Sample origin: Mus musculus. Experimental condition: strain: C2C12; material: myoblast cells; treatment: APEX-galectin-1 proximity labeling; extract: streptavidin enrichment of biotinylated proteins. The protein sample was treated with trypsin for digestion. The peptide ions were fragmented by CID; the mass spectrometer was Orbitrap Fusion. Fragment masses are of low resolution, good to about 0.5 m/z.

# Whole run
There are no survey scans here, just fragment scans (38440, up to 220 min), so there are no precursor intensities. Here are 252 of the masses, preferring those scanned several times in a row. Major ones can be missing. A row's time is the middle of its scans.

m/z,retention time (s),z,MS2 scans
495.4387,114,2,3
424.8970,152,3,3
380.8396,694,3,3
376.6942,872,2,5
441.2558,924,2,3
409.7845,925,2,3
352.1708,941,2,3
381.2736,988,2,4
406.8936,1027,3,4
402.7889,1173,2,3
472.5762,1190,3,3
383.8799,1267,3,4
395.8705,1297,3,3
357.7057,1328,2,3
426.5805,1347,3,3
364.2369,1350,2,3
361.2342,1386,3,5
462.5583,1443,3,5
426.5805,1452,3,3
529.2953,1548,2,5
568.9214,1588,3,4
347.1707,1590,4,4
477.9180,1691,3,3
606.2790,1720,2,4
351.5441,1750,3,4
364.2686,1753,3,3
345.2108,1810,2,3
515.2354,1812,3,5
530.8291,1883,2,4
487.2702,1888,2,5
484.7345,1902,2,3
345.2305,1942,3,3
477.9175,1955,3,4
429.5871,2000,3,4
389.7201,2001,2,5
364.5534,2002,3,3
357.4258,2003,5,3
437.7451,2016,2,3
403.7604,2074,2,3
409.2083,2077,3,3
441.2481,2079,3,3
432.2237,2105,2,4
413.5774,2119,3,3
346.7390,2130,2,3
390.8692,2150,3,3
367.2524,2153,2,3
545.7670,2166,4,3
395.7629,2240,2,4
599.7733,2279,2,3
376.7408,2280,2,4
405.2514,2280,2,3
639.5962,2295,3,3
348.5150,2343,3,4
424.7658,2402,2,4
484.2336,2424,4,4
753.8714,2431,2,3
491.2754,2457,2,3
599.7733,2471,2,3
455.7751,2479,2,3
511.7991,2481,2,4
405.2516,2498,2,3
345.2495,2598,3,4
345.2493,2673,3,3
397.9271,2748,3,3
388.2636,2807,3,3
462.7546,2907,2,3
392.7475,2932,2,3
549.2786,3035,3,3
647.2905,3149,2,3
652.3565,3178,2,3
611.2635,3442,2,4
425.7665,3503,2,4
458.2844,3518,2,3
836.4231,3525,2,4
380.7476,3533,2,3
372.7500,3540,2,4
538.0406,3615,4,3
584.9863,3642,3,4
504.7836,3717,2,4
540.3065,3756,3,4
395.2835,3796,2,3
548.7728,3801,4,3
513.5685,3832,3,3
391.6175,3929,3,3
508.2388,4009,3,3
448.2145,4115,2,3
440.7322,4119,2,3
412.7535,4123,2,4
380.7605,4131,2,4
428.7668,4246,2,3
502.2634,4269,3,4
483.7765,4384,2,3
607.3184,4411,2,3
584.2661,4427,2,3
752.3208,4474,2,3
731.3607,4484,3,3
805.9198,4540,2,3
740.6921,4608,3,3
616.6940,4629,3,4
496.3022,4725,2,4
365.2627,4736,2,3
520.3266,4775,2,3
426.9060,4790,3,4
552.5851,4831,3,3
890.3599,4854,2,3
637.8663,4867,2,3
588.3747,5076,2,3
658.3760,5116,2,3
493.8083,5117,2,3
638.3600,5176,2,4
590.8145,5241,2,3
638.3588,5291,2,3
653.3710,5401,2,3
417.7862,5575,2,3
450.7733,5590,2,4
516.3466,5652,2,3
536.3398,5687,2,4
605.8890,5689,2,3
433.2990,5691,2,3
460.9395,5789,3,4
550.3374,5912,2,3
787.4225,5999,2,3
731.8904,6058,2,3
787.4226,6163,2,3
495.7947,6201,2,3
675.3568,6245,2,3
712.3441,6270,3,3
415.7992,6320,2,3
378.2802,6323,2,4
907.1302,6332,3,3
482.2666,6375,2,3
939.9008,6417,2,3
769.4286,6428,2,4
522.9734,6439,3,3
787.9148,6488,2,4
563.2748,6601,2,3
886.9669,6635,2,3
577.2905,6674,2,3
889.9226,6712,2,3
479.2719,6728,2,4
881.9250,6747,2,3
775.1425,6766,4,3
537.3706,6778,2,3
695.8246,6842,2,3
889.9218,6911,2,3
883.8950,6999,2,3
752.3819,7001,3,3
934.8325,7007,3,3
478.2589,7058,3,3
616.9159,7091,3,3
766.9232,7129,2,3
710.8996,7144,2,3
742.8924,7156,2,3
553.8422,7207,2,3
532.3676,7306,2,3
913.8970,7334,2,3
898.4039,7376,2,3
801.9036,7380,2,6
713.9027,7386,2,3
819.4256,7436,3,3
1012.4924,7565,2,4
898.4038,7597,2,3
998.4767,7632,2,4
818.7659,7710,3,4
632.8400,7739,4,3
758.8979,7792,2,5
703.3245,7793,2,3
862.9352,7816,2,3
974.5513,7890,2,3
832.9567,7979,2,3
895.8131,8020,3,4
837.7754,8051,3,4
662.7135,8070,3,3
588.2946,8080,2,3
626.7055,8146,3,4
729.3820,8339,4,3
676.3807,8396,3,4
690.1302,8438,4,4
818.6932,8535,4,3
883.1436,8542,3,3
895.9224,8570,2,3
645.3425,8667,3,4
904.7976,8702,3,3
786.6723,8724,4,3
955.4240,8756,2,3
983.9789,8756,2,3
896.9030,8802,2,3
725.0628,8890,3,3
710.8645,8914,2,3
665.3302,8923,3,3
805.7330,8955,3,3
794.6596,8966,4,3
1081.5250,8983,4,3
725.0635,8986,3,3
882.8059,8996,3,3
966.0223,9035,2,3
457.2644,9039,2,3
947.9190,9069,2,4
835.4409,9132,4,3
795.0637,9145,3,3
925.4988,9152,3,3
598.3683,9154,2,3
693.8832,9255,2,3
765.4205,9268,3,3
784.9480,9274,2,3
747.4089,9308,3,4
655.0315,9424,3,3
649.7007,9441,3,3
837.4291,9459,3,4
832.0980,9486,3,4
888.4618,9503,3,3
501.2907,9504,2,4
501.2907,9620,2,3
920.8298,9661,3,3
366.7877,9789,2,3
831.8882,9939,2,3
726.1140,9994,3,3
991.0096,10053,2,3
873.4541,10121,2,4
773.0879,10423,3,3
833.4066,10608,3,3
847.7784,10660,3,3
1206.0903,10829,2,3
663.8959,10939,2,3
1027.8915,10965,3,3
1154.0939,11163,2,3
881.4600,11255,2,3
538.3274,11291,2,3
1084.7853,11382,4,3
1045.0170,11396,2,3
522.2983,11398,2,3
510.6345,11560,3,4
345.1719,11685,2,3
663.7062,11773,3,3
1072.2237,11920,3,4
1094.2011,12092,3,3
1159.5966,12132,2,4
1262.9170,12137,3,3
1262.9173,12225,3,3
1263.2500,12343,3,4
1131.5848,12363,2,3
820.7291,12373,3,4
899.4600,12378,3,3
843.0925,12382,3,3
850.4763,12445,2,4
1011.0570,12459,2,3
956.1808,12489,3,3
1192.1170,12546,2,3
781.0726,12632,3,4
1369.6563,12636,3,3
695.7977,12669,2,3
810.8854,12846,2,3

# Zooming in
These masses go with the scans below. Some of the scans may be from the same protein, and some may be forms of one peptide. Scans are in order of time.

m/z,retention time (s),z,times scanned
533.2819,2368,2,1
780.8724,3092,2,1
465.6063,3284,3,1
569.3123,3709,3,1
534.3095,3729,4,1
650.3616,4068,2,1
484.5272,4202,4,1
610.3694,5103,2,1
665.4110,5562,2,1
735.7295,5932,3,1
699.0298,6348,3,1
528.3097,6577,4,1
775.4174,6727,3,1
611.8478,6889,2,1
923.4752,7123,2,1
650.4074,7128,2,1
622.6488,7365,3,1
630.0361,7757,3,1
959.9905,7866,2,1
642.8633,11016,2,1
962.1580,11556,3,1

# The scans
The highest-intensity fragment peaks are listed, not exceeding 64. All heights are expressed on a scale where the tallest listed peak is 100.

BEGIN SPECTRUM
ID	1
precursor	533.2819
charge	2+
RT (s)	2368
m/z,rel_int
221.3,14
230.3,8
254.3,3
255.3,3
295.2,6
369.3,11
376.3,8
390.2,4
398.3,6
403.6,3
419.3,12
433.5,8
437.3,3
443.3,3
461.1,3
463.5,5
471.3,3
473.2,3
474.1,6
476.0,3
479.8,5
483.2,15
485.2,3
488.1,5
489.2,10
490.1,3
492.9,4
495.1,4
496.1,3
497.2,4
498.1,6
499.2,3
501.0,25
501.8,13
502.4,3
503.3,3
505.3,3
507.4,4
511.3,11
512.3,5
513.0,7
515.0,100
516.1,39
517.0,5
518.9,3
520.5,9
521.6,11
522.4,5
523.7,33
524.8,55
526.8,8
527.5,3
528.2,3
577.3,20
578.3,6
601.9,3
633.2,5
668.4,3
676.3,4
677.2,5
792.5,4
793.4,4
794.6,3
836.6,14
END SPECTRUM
Proposed sequence: TQC[+57.0215]VGSGK[+229.1629]
Confidence: 99%
Not ruled out: none in contention
From: Oncostatin-M-specific receptor subunit beta (Osmr, O70458)
What each peak is:
b2	230.3
y1	376.3
b3	390.2
y2	433.5
b4-H2O	471.3
y7(2+)	483.2
b4	489.2
b4 M+1	490.1
y3-H2O	502.4
y3	520.5
precursor-H2O(2+)	524.8
y4	577.3
y4 M+1	578.3
y6	836.6

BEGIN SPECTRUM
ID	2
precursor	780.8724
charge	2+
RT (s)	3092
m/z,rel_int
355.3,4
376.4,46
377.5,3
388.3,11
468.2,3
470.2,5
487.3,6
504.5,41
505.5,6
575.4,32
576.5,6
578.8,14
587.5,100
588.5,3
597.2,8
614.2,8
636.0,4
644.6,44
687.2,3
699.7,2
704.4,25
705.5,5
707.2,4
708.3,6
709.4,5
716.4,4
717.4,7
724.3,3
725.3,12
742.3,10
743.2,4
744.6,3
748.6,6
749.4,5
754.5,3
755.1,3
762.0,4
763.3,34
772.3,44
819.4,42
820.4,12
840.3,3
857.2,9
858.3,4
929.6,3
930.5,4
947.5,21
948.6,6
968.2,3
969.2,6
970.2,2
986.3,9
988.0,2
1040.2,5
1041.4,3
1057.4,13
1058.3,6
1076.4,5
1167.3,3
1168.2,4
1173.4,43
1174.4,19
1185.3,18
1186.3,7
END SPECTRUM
Proposed sequence: SGENPEQDEAQK[+229.1629]
Confidence: 99%
Not ruled out: none in contention
From: Sterol O-acyltransferase 1 (Soat1, Q61263)
What each peak is:
y1	376.4
y1 M+1	377.5
b4	388.3
b5-NH3	468.2
y2-NH3	487.3
y2	504.5
y2 M+1	505.5
y3	575.4
y3 M+1	576.5
y8(2+)	587.5
b6-NH3	597.2
b6	614.2
y9(2+)	644.6
y4	704.4
y4 M+1	705.5
b7-H2O	724.3
b7-NH3	725.3
b7	742.3
b7 M+1	743.2
precursor-H2O(2+)	772.3
y5	819.4
y5 M+1	820.4
b8-NH3	840.3
b8	857.2
b8 M+1	858.3
y6-H2O	929.6
y6-NH3	930.5
y6	947.5
y6 M+1	948.6
b9	986.3
b10	1057.4
b10 M+1	1058.3
y7	1076.4
y8	1173.4
y8 M+1	1174.4
b11	1185.3
b11 M+1	1186.3

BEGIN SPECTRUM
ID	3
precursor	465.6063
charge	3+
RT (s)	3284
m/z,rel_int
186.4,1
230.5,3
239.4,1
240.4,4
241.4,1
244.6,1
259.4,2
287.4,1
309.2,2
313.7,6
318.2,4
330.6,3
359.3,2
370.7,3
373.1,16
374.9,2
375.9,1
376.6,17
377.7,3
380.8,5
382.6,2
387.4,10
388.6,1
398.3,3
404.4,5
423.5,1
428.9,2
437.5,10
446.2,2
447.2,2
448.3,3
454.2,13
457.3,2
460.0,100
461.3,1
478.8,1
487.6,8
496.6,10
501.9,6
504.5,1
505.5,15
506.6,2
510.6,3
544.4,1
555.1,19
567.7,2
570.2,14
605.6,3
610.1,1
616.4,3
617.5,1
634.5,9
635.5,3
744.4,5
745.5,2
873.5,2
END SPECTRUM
Proposed sequence: QQFK[+229.1629]EEK[+229.1629]
Confidence: 95%
Not ruled out: none in contention
From: Integrin alpha-7 (Itga7, Q61738)
What each peak is:
y1	376.6
y1 M+1	377.7
b3-NH3	387.4
b3	404.4
precursor-H2O(3+)	460.0
y4(2+)	496.6
y2	505.5
y2 M+1	506.6
b6(2+)	510.6
y5(2+)	570.2
y3	634.5
y3 M+1	635.5

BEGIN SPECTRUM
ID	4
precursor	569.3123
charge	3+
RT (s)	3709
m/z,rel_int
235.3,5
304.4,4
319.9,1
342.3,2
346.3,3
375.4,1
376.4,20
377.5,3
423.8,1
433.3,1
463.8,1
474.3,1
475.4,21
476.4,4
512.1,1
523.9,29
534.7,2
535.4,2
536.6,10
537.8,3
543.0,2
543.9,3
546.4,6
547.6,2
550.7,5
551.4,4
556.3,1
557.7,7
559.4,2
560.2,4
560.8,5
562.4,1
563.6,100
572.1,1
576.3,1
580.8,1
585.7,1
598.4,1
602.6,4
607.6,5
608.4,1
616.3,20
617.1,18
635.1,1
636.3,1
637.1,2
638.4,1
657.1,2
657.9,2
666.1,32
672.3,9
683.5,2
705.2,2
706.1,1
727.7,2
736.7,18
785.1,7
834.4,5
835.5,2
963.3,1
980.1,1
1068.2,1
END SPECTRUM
Proposed sequence: HPEATVPQYHAVK[+229.1629]
Confidence: 99%
Not ruled out: none in contention
From: Integrin alpha-7 (Itga7, Q61738)
What each peak is:
b2	235.3
b3-H2O	346.3
y1	376.4
y1 M+1	377.5
y2	475.4
y2 M+1	476.4
y12(3+)	523.9
y7(2+)	536.6
y3	546.4
y3 M+1	547.6
precursor-H2O(3+)	563.6
b11(2+)	616.3
b12(2+)	666.1
y10(2+)	672.3
y11(2+)	736.7
y12(2+)	785.1

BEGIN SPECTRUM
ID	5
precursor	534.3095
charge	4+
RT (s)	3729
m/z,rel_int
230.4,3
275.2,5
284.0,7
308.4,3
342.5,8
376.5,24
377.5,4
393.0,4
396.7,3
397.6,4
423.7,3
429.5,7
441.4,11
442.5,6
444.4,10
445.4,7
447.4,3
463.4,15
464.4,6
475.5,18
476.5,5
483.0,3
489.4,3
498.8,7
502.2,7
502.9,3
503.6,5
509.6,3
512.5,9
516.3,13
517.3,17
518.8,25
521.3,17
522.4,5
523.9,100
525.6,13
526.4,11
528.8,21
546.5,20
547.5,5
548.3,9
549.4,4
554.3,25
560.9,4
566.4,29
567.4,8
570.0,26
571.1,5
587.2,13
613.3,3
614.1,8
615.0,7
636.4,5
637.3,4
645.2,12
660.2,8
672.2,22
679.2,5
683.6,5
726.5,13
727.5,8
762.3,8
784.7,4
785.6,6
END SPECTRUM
Compared with scan 4, the neutral mass is about 428.29 Da heavier. Shared peaks include scan 4's y1, y2, y3 and y10(2+).
Proposed sequence: AK[+229.1629]HPEATVPQYHAVK[+229.1629]
Confidence: 99%
Not ruled out: none in contention
From: Integrin alpha-7 (Itga7, Q61738)
What each peak is:
y4(2+)	342.5
y1	376.5
y1 M+1	377.5
b2	429.5
y2	475.5
y2 M+1	476.5
y3	546.5
y3 M+1	547.5
b13(3+)	554.3
b3	566.4
b3 M+1	567.4
b10(2+)	645.2
y10(2+)	672.2
y4	683.6
b11(2+)	726.5

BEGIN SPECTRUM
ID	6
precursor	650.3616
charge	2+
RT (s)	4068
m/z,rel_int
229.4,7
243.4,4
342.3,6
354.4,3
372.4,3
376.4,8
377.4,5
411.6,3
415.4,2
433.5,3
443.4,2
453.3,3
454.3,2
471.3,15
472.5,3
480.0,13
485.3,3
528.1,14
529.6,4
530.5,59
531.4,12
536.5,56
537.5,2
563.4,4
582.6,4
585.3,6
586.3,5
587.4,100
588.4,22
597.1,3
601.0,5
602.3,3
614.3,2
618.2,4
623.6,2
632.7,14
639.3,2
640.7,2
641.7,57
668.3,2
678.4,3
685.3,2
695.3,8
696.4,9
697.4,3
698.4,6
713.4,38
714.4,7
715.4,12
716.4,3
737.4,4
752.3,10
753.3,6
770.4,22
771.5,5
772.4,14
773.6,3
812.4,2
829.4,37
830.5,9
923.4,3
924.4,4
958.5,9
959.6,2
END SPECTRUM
Proposed sequence: VELEGGQGPGK[+229.1629]
Confidence: 99%
Not ruled out: none in contention
From: Integrin alpha-7 (Itga7, Q61738)
What each peak is:
b3	342.3
y1	376.4
y2	433.5
a4	443.4
b4-H2O	453.3
b4	471.3
b4 M+1	472.5
y8(2+)	480.0
y3	530.5
y3 M+1	531.4
y9(2+)	536.5
b6	585.3
y4	587.4
y4 M+1	588.4
precursor-H2O(2+)	641.7
b7-H2O	695.3
b7-NH3	696.4
b7-NH3 M+1	697.4
b7	713.4
b7 M+1	714.4
y5	715.4
y5 M+1	716.4
b8-H2O	752.3
b8	770.4
b8 M+1	771.5
y6	772.4
y6 M+1	773.6
y7	829.4
y7 M+1	830.5
b10	924.4
y8	958.5
y8 M+1	959.6

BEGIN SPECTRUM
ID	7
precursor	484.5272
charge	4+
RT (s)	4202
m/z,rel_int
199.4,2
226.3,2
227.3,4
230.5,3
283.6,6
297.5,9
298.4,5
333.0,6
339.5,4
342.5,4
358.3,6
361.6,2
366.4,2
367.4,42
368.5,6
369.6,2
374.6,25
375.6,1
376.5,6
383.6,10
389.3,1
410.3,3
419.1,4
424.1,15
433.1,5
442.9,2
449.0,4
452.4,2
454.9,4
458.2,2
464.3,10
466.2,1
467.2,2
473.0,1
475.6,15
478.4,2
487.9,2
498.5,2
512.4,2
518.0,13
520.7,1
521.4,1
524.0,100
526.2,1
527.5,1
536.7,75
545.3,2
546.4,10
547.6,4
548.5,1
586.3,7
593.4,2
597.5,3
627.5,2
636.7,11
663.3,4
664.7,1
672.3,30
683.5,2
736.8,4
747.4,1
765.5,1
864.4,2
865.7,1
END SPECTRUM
Compared with scan 4, the neutral mass is about 229.16 Da heavier. The peaks in common include scan 4's y1, y2, y3, y7(2+), y10(2+), y11(2+) and y12(3+).
Proposed sequence: [+229.1629]-HPEATVPQYHAVK[+229.1629]
Confidence: 99%
Not ruled out: none in contention
From: Integrin alpha-7 (Itga7, Q61738)
What each peak is:
b3(2+)	297.5
b4(2+)	333.0
a1	339.5
y4(2+)	342.5
b1	367.4
b1 M+1	368.5
b5-H2O(2+)	374.6
y1	376.5
b5(2+)	383.6
y5(2+) or b6-H2O(2+)	424.1
b6(2+)	433.1
b2 or b10(3+)	464.3
y2	475.6
y12-H2O(3+)	518.0
y12(3+)	524.0
y7(2+)	536.7
y3	546.4
y3 M+1	547.6
y8(2+)	586.3
y9(2+)	636.7
y10(2+)	672.3
y11(2+)	736.8

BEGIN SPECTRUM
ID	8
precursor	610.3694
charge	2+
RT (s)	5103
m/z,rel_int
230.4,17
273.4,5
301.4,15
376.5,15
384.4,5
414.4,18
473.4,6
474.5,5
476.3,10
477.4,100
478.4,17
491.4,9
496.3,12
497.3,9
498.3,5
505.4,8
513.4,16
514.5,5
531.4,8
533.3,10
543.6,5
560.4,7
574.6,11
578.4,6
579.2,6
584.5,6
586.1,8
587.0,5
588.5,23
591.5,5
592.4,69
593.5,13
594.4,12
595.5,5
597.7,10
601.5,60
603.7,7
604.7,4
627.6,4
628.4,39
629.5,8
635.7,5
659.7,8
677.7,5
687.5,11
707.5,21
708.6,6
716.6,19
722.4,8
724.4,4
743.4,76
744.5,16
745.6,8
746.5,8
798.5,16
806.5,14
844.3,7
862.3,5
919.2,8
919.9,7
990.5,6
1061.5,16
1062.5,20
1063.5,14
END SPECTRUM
Proposed sequence: [+229.1629]-ALVDDTK[+229.1629]
Confidence: 99%
Not ruled out: none in contention
From: Oncostatin-M-specific receptor subunit beta (Osmr, O70458)
What each peak is:
a1	273.4
y1	376.5
b2	414.4
y2	477.4
y2 M+1	478.4
b3	513.4
b3 M+1	514.5
y3	592.4
y3 M+1	593.5
precursor-H2O(2+)	601.5
b4	628.4
b4 M+1	629.5
y4	707.5
y4 M+1	708.6
b5	743.4
b5 M+1	744.5
y5	806.5

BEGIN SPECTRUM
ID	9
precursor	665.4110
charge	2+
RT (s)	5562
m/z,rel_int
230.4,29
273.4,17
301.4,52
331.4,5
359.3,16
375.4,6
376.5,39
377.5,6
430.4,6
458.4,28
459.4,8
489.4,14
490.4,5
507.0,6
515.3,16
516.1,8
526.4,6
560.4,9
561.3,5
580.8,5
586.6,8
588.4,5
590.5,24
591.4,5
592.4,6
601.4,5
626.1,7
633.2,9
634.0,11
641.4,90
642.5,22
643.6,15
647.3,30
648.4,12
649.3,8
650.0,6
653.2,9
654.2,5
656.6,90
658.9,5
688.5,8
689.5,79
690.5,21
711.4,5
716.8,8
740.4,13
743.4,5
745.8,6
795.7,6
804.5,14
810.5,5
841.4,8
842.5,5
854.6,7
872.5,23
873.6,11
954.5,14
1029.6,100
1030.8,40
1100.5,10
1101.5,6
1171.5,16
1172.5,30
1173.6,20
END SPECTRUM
Proposed sequence: [+229.1629]-APQDVTLK[+229.1629]
Confidence: 99%
Not ruled out: none in contention
From: Oncostatin-M-specific receptor subunit beta (Osmr, O70458)
What each peak is:
a1	273.4
b1	301.4
y1-NH3	359.3
y1	376.5
y1 M+1	377.5
y2	489.4
y2 M+1	490.4
y7(2+)	515.3
b3	526.4
y3	590.5
y3 M+1	591.4
b4	641.4
b4 M+1	642.5
precursor-H2O(2+)	656.6
y4	689.5
y4 M+1	690.5
b5	740.4
y5	804.5
b6	841.4
b6 M+1	842.5
b7	954.5
y7	1029.6
y7 M+1	1030.8

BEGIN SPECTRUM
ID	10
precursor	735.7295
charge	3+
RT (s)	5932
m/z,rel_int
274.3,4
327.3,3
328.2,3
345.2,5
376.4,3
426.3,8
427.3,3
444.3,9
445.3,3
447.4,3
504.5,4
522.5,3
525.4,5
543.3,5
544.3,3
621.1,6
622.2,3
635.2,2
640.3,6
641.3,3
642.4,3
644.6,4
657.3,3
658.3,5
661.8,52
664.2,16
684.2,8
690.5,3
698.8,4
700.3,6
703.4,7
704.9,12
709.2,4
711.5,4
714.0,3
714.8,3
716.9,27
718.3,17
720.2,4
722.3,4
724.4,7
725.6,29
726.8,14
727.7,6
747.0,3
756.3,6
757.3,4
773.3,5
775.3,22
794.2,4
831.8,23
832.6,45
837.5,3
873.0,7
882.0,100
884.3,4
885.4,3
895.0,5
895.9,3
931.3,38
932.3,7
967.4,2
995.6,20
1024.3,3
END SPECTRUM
Proposed sequence: SEGAVVNVQPTDK[+229.1629]EFTVR
Confidence: 99%
Not ruled out: none in contention
From: Immunoglobulin superfamily member 3 (Igsf3, Q6ZQA6)
What each peak is:
b4	345.2
b5-H2O	426.3
b5-H2O M+1	427.3
b5	444.3
b5 M+1	445.3
b6	543.3
b7-NH3	640.3
b7-NH3 M+1	641.3
b7	657.3
y9(2+)	661.8
y16(3+)	664.2
y10-NH3(2+) or y10-H2O(2+)	716.9
y10(2+)	725.6
b8	756.3
y11(2+)	775.3
y12(2+)	831.8
y14(2+)	931.3

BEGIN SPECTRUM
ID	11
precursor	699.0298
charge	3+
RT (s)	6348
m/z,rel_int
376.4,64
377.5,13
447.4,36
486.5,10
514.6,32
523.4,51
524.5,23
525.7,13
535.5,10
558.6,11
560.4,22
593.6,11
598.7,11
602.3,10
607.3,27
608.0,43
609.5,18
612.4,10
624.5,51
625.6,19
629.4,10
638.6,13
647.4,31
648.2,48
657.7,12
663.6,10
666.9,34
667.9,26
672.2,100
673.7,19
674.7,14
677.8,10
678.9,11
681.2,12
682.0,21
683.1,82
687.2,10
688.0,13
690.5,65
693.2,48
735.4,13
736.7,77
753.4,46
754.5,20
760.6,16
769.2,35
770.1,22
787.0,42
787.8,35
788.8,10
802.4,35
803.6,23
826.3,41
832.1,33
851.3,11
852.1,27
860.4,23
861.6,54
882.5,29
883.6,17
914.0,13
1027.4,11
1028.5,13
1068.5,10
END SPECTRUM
Proposed sequence: AEK[+229.1629]DEPGAWEETFK[+229.1629]
Confidence: 99%
Not ruled out: none in contention
From: Neutral alpha-glucosidase AB (Ganab, Q8BHN3)
What each peak is:
y1	376.4
y1 M+1	377.5
b8(2+)	514.6
y2	523.4
y2 M+1	524.5
b9(2+) or y3-NH3	607.3
y3	624.5
y3 M+1	625.6
y9(2+)	647.4
b10(2+)	672.2
precursor-H2O(3+)	693.2
b11(2+)	736.7
y4	753.4
y4 M+1	754.5
y11(2+)	769.2
b12(2+)	787.0
b5	802.4
b13(2+)	860.4
y5	882.5
y5 M+1	883.6
b8	1027.4
y6	1068.5

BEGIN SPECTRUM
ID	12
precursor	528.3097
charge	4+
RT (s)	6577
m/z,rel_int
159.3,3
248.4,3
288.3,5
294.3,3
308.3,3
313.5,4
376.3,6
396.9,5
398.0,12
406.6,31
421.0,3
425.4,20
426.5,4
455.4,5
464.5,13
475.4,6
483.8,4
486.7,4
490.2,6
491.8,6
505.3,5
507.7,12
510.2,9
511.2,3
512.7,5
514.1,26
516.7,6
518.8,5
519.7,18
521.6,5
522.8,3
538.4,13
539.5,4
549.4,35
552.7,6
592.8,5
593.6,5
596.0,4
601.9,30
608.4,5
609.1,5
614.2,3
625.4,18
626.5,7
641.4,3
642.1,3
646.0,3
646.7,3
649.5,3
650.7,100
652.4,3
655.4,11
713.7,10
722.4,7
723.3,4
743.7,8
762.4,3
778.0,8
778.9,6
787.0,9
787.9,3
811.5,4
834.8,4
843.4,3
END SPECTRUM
Proposed sequence: [+229.1629]-K[+229.1629]PGVSVASDWSIHLR
Confidence: 99%
Not ruled out: none in contention
From: Neutral alpha-glucosidase AB (Ganab, Q8BHN3)
What each peak is:
immonium W	159.3
y2	288.3
y6(2+)	406.6
y3	425.4
y3 M+1	426.5
y8(2+)	507.7
b6(2+)	514.1
y4	538.4
y4 M+1	539.5
b7(2+)	549.4
y5	625.4
y5 M+1	626.5
b9(2+)	650.7
a3 or y13(2+)	713.7
b11-H2O(2+)	778.0
b11(2+)	787.0
y6	811.5

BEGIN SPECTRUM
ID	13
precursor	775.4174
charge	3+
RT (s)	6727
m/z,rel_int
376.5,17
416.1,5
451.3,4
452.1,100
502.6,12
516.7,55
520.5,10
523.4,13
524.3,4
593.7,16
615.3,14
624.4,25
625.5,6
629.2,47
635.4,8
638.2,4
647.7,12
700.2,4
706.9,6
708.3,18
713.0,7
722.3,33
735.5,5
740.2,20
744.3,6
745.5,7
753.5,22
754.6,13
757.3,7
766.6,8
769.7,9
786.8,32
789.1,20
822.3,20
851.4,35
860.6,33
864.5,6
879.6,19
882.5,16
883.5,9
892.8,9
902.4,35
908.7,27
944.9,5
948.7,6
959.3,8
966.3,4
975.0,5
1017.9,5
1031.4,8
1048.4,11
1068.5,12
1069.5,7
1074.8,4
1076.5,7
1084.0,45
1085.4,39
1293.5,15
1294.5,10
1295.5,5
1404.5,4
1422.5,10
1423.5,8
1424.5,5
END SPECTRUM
Against scan 11, this peptide measures about 229.16 Da heavier. Recurring here: scan 11's y2, y3, y4, y5, y6 and y9(2+). Shifted by that mass, divided by the ion's charge: that scan's b8(2+) to 629.2, b10(2+) to 786.8, b11(2+) to 851.4, b13(2+) to 975.0.
Proposed sequence: [+229.1629]-AEK[+229.1629]DEPGAWEETFK[+229.1629]
Confidence: 99%
Not ruled out: none in contention
From: Neutral alpha-glucosidase AB (Ganab, Q8BHN3)
What each peak is:
b4(2+)	452.1
b5(2+)	516.7
y2	523.4
y2 M+1	524.3
b7(2+)	593.7
y3	624.4
y3 M+1	625.5
b8(2+)	629.2
y9(2+)	647.7
b9-H2O(2+)	713.0
b9(2+)	722.3
y4-H2O	735.5
y4	753.5
y4 M+1	754.6
b10(2+)	786.8
b11(2+)	851.4
y5-H2O	864.5
y5	882.5
y5 M+1	883.5
b13(2+)	975.0
y6	1068.5
y6 M+1	1069.5

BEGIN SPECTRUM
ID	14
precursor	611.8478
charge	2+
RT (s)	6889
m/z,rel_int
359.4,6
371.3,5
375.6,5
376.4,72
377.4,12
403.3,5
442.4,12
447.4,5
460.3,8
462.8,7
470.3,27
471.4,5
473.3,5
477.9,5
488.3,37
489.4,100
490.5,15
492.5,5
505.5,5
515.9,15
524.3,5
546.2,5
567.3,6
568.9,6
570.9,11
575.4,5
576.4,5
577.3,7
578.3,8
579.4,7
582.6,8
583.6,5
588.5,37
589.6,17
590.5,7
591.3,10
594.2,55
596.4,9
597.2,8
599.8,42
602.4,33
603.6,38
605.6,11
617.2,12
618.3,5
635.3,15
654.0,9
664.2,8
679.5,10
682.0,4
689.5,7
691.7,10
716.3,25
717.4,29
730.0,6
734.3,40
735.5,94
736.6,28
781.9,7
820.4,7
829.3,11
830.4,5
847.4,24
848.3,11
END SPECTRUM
Proposed sequence: ESDGVFVLK[+229.1629]
Confidence: 98%
Not ruled out: none in contention
From: Immunoglobulin superfamily member 3 (Igsf3, Q6ZQA6)
What each peak is:
y1-NH3	359.4
y1	376.4
y1 M+1	377.4
a5	460.3
b5-H2O	470.3
b5	488.3
y2	489.4
y2 M+1	490.5
y3	588.5
y3 M+1	589.6
precursor-H2O(2+)	602.4
b6-H2O	617.2
b6-H2O M+1	618.3
b6	635.3
b7-H2O	716.3
b7	734.3
y4	735.5
y4 M+1	736.6
b8	847.4
b8 M+1	848.3

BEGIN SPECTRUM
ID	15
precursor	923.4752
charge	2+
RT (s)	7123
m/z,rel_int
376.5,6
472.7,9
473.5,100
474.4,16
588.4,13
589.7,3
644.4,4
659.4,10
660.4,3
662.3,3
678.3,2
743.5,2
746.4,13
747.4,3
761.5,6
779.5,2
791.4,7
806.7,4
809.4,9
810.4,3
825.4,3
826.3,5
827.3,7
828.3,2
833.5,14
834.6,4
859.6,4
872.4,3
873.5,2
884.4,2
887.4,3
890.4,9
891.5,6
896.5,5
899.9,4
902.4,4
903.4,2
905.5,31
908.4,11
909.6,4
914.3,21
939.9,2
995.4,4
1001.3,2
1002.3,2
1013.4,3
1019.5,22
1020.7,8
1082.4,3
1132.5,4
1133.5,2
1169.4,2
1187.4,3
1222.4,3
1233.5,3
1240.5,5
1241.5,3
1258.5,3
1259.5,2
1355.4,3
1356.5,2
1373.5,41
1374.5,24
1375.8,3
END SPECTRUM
Proposed sequence: FSFSGSTLVSSSADPK[+229.1629]
Confidence: 99%
Not ruled out: none in contention
From: Neutral alpha-glucosidase AB (Ganab, Q8BHN3)
What each peak is:
y1	376.5
y2	473.5
y2 M+1	474.4
y3	588.4
y4	659.4
y4 M+1	660.4
y5	746.4
y5 M+1	747.4
b8-H2O	809.4
b8-H2O M+1	810.4
b8	827.3
b8 M+1	828.3
y6	833.5
y6 M+1	834.6
y7-H2O	902.4
b9-H2O	908.4
precursor-H2O(2+)	914.3
b10-H2O	995.4
b10	1013.4
y8	1019.5
y8 M+1	1020.7
y9	1132.5
y9 M+1	1133.5
b13-H2O	1240.5
b13-H2O M+1	1241.5
b13	1258.5
b13 M+1	1259.5
b14	1373.5
b14 M+1	1374.5

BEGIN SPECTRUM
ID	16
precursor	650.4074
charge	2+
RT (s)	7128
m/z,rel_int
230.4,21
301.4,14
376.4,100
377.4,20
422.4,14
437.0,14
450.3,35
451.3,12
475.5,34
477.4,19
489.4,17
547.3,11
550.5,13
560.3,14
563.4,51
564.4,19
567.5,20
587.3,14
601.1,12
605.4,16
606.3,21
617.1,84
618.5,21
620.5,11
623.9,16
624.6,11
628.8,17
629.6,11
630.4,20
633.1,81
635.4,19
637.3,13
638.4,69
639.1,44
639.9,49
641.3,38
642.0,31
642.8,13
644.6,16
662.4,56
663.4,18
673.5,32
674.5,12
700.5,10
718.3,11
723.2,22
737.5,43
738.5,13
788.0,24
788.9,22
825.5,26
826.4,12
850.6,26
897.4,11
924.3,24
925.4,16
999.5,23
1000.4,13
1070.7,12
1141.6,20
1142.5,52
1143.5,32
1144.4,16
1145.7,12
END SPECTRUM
Proposed sequence: [+229.1629]-GYLVYVK[+229.1629]
Confidence: 95%
Not ruled out: none in contention
From: Oncostatin-M-specific receptor subunit beta (Osmr, O70458)
What each peak is:
y1	376.4
y1 M+1	377.4
a2	422.4
b2	450.3
b2 M+1	451.3
y2	475.5
b3	563.4
b3 M+1	564.4
y3-H2O	620.5
y3	638.4
precursor-H2O(2+)	641.3
b4	662.4
b4 M+1	663.4
y4	737.5
y4 M+1	738.5
b5	825.5
b5 M+1	826.4
y5	850.6

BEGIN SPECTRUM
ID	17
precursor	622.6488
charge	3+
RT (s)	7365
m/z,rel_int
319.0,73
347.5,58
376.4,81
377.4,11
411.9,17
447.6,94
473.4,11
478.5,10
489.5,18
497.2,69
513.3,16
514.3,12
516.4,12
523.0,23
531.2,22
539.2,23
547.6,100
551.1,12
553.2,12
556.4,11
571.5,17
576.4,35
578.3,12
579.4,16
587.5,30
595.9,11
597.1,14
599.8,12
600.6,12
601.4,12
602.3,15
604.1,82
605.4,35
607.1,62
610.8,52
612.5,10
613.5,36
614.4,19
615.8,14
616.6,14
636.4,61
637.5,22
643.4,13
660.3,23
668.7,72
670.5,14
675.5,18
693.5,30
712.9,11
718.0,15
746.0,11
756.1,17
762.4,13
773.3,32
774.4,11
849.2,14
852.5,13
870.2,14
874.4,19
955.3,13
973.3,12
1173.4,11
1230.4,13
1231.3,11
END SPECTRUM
Proposed sequence: DDNSVELTVAEGPYK[+229.1629]
Confidence: 99%
Not ruled out: none in contention
From: Neutral alpha-glucosidase AB (Ganab, Q8BHN3)
What each peak is:
y3(2+)	319.0
y4(2+)	347.5
y1	376.4
y1 M+1	377.4
y5(2+)	411.9
y7(2+)	497.2
b10(2+)	523.0
b5	531.2
y2	539.2
y8(2+)	547.6
b11-H2O(2+)	578.3
b11(2+)	587.5
y9(2+)	604.1
b12(2+)	615.8
precursor-H2O(3+)	616.6
y3	636.4
y3 M+1	637.5
b6	660.3
y10(2+)	668.7
y4	693.5
y11(2+)	718.0
b14(2+)	746.0
b7	773.3
b7 M+1	774.4
b8	874.4

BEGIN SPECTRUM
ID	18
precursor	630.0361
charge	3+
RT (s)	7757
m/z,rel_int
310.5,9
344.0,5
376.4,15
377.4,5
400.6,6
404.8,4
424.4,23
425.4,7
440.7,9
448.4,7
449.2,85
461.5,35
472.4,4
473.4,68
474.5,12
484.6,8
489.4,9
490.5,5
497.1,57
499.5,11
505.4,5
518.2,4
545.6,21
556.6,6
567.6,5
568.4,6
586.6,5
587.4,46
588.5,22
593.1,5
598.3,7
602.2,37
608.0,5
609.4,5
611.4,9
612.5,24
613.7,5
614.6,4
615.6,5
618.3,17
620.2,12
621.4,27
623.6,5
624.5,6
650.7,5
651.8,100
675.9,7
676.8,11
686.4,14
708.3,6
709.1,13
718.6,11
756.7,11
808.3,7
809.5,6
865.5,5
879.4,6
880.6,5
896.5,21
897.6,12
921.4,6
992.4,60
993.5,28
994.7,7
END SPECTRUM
Proposed sequence: [+229.1629]-GYTQELAPLVNPK[+229.1629]
Confidence: 99%
Not ruled out: none in contention
From: Oncostatin-M-specific receptor subunit beta (Osmr, O70458)
What each peak is:
y1	376.4
y1 M+1	377.4
y6(2+)	449.2
b6(2+)	461.5
y2	473.4
y2 M+1	474.5
y7(2+)	484.6
b7(2+)	497.1
b8(2+)	545.6
y3	587.4
y3 M+1	588.5
b9(2+)	602.2
b10(2+)	651.8
y4	686.4
b5	808.3
y6	896.5
y6 M+1	897.6
b6	921.4
b7	992.4
b7 M+1	993.5

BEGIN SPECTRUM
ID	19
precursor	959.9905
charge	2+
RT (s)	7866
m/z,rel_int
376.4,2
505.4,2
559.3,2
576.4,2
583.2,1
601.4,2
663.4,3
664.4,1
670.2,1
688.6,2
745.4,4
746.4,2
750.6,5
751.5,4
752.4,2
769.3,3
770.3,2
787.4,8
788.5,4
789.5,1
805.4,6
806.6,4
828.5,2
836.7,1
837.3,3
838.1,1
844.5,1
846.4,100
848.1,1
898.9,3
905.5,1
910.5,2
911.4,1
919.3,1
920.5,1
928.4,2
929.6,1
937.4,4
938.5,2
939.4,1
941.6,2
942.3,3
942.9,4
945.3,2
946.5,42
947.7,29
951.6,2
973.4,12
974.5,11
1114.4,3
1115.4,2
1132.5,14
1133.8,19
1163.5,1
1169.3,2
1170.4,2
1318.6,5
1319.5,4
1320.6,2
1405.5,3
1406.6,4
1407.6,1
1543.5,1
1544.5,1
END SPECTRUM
Proposed sequence: VEPSTSWWPVSSAEK[+229.1629]
Confidence: 99%
Not ruled out: none in contention
From: Integrin alpha-7 (Itga7, Q61738)
What each peak is:
y3	576.4
y4	663.4
y4 M+1	664.4
y5	750.6
b7-H2O	769.3
b7-H2O M+1	770.3
b7	787.4
b7 M+1	788.5
y13(2+)	846.4
y7-H2O	928.4
y7-H2O M+1	929.6
y7	946.5
b8	973.4
y8-H2O	1114.4
y8-H2O M+1	1115.4
y8	1132.5
y9	1318.6
y9 M+1	1319.5
y10	1405.5

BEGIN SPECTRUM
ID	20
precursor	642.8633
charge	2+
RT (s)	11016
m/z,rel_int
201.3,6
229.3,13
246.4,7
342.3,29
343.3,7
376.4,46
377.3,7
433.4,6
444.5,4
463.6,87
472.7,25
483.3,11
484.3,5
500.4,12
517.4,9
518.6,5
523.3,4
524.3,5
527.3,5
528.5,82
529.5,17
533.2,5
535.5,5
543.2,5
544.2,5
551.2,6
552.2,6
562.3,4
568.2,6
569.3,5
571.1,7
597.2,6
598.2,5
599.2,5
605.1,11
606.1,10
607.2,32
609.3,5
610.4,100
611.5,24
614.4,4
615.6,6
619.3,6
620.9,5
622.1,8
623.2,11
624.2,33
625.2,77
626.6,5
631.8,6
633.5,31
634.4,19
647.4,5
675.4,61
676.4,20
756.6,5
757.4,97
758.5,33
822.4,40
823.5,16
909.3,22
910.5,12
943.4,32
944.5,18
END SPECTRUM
Proposed sequence: DLLWFFSK[+229.1629]
Confidence: 99%
Not ruled out: none in contention
From: Sterol O-acyltransferase 1 (Soat1, Q61263)
What each peak is:
a2	201.3
b2	229.3
b3	342.3
y1	376.4
y1 M+1	377.3
y2 or y5-H2O(2+)	463.6
y5(2+)	472.7
a4	500.4
b4	528.5
b4 M+1	529.5
y3	610.4
y3 M+1	611.5
precursor-H2O(2+)	633.5
b5	675.4
b5 M+1	676.4
y4	757.4
y4 M+1	758.5
b6	822.4
b6 M+1	823.5
b7	909.3
b7 M+1	910.5
y5	943.4
y5 M+1	944.5

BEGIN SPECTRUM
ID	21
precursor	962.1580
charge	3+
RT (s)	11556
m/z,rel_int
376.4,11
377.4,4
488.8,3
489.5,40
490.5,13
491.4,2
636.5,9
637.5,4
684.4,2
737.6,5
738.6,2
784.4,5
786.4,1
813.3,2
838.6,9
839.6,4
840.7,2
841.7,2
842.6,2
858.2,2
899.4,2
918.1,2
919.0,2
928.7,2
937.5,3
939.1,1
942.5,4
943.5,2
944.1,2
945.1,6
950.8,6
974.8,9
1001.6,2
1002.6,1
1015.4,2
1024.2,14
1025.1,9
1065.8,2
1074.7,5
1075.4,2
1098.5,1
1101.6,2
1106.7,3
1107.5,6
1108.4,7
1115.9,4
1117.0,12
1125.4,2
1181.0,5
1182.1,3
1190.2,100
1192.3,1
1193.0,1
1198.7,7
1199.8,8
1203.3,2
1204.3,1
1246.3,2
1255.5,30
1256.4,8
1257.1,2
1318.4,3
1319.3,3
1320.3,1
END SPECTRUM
Proposed sequence: NFDPPIEEFNDPYQQLVTTFIK[+229.1629]
Confidence: 99%
Not ruled out: none in contention
From: Prenylcysteine oxidase 1 (Pcyox1, Q9CQF9)
What each peak is:
y1	376.4
y1 M+1	377.4
y2	489.5
y2 M+1	490.5
y3	636.5
y3 M+1	637.5
y4	737.6
y4 M+1	738.6
y5	838.6
y5 M+1	839.6
b15(2+)	918.1
y6	937.5
b8	942.5
b8 M+1	943.5
b16(2+)	974.8
b17(2+)	1024.2
b18(2+)	1074.7
b20(2+)	1198.7
b21(2+)	1255.5

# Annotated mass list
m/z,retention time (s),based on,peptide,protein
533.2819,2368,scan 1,TQC[+57.0215]VGSGK[+229.1629],Osmr
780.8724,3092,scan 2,SGENPEQDEAQK[+229.1629],Soat1
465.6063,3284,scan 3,QQFK[+229.1629]EEK[+229.1629],Itga7
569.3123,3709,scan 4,HPEATVPQYHAVK[+229.1629],Itga7
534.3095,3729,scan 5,AK[+229.1629]HPEATVPQYHAVK[+229.1629],Itga7
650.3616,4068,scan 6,VELEGGQGPGK[+229.1629],Itga7
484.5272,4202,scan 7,[+229.1629]-HPEATVPQYHAVK[+229.1629],Itga7
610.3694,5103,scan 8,[+229.1629]-ALVDDTK[+229.1629],Osmr
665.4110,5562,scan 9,[+229.1629]-APQDVTLK[+229.1629],Osmr
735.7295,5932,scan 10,SEGAVVNVQPTDK[+229.1629]EFTVR,Igsf3
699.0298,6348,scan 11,AEK[+229.1629]DEPGAWEETFK[+229.1629],Ganab
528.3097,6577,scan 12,[+229.1629]-K[+229.1629]PGVSVASDWSIHLR,Ganab
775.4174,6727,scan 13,[+229.1629]-AEK[+229.1629]DEPGAWEETFK[+229.1629],Ganab
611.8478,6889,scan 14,ESDGVFVLK[+229.1629],Igsf3
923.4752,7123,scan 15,FSFSGSTLVSSSADPK[+229.1629],Ganab
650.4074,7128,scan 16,[+229.1629]-GYLVYVK[+229.1629],Osmr
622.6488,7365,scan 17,DDNSVELTVAEGPYK[+229.1629],Ganab
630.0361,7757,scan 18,[+229.1629]-GYTQELAPLVNPK[+229.1629],Osmr
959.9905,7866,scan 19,VEPSTSWWPVSSAEK[+229.1629],Itga7
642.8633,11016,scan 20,DLLWFFSK[+229.1629],Soat1
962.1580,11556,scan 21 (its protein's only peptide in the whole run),NFDPPIEEFNDPYQQLVTTFIK[+229.1629],Pcyox1 (rests on one peptide)

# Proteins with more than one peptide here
- Scans 1, 8, 9, 16 and 18: 5 peptides of Oncostatin-M-specific receptor subunit beta (Osmr, O70458). These scans cover residues 115-121, 332-339, 615-627, 656-662 and 814-821 of its 971 residues.
- Scans 2 and 20: 2 peptides of Sterol O-acyltransferase 1 (Soat1, Q61263). These scans cover residues 10-21 and 425-432 of its 540 residues.
- Scans 3, 4, 5, 6, 7 and 19: 5 peptides of Integrin alpha-7 (Itga7, Q61738). These scans cover residues 925-935, 972-986, 1110-1124 and 1131-1137 of its 1179 residues.
- Scans 10 and 14: 2 peptides of Immunoglobulin superfamily member 3 (Igsf3, Q6ZQA6). These scans cover residues 267-284 and 354-362 of its 1194 residues.
- Scans 11, 12, 13, 15 and 17: 4 peptides of Neutral alpha-glucosidase AB (Ganab, Q8BHN3). These scans cover residues 134-148, 218-231, 865-880 and 930-944 of its 944 residues.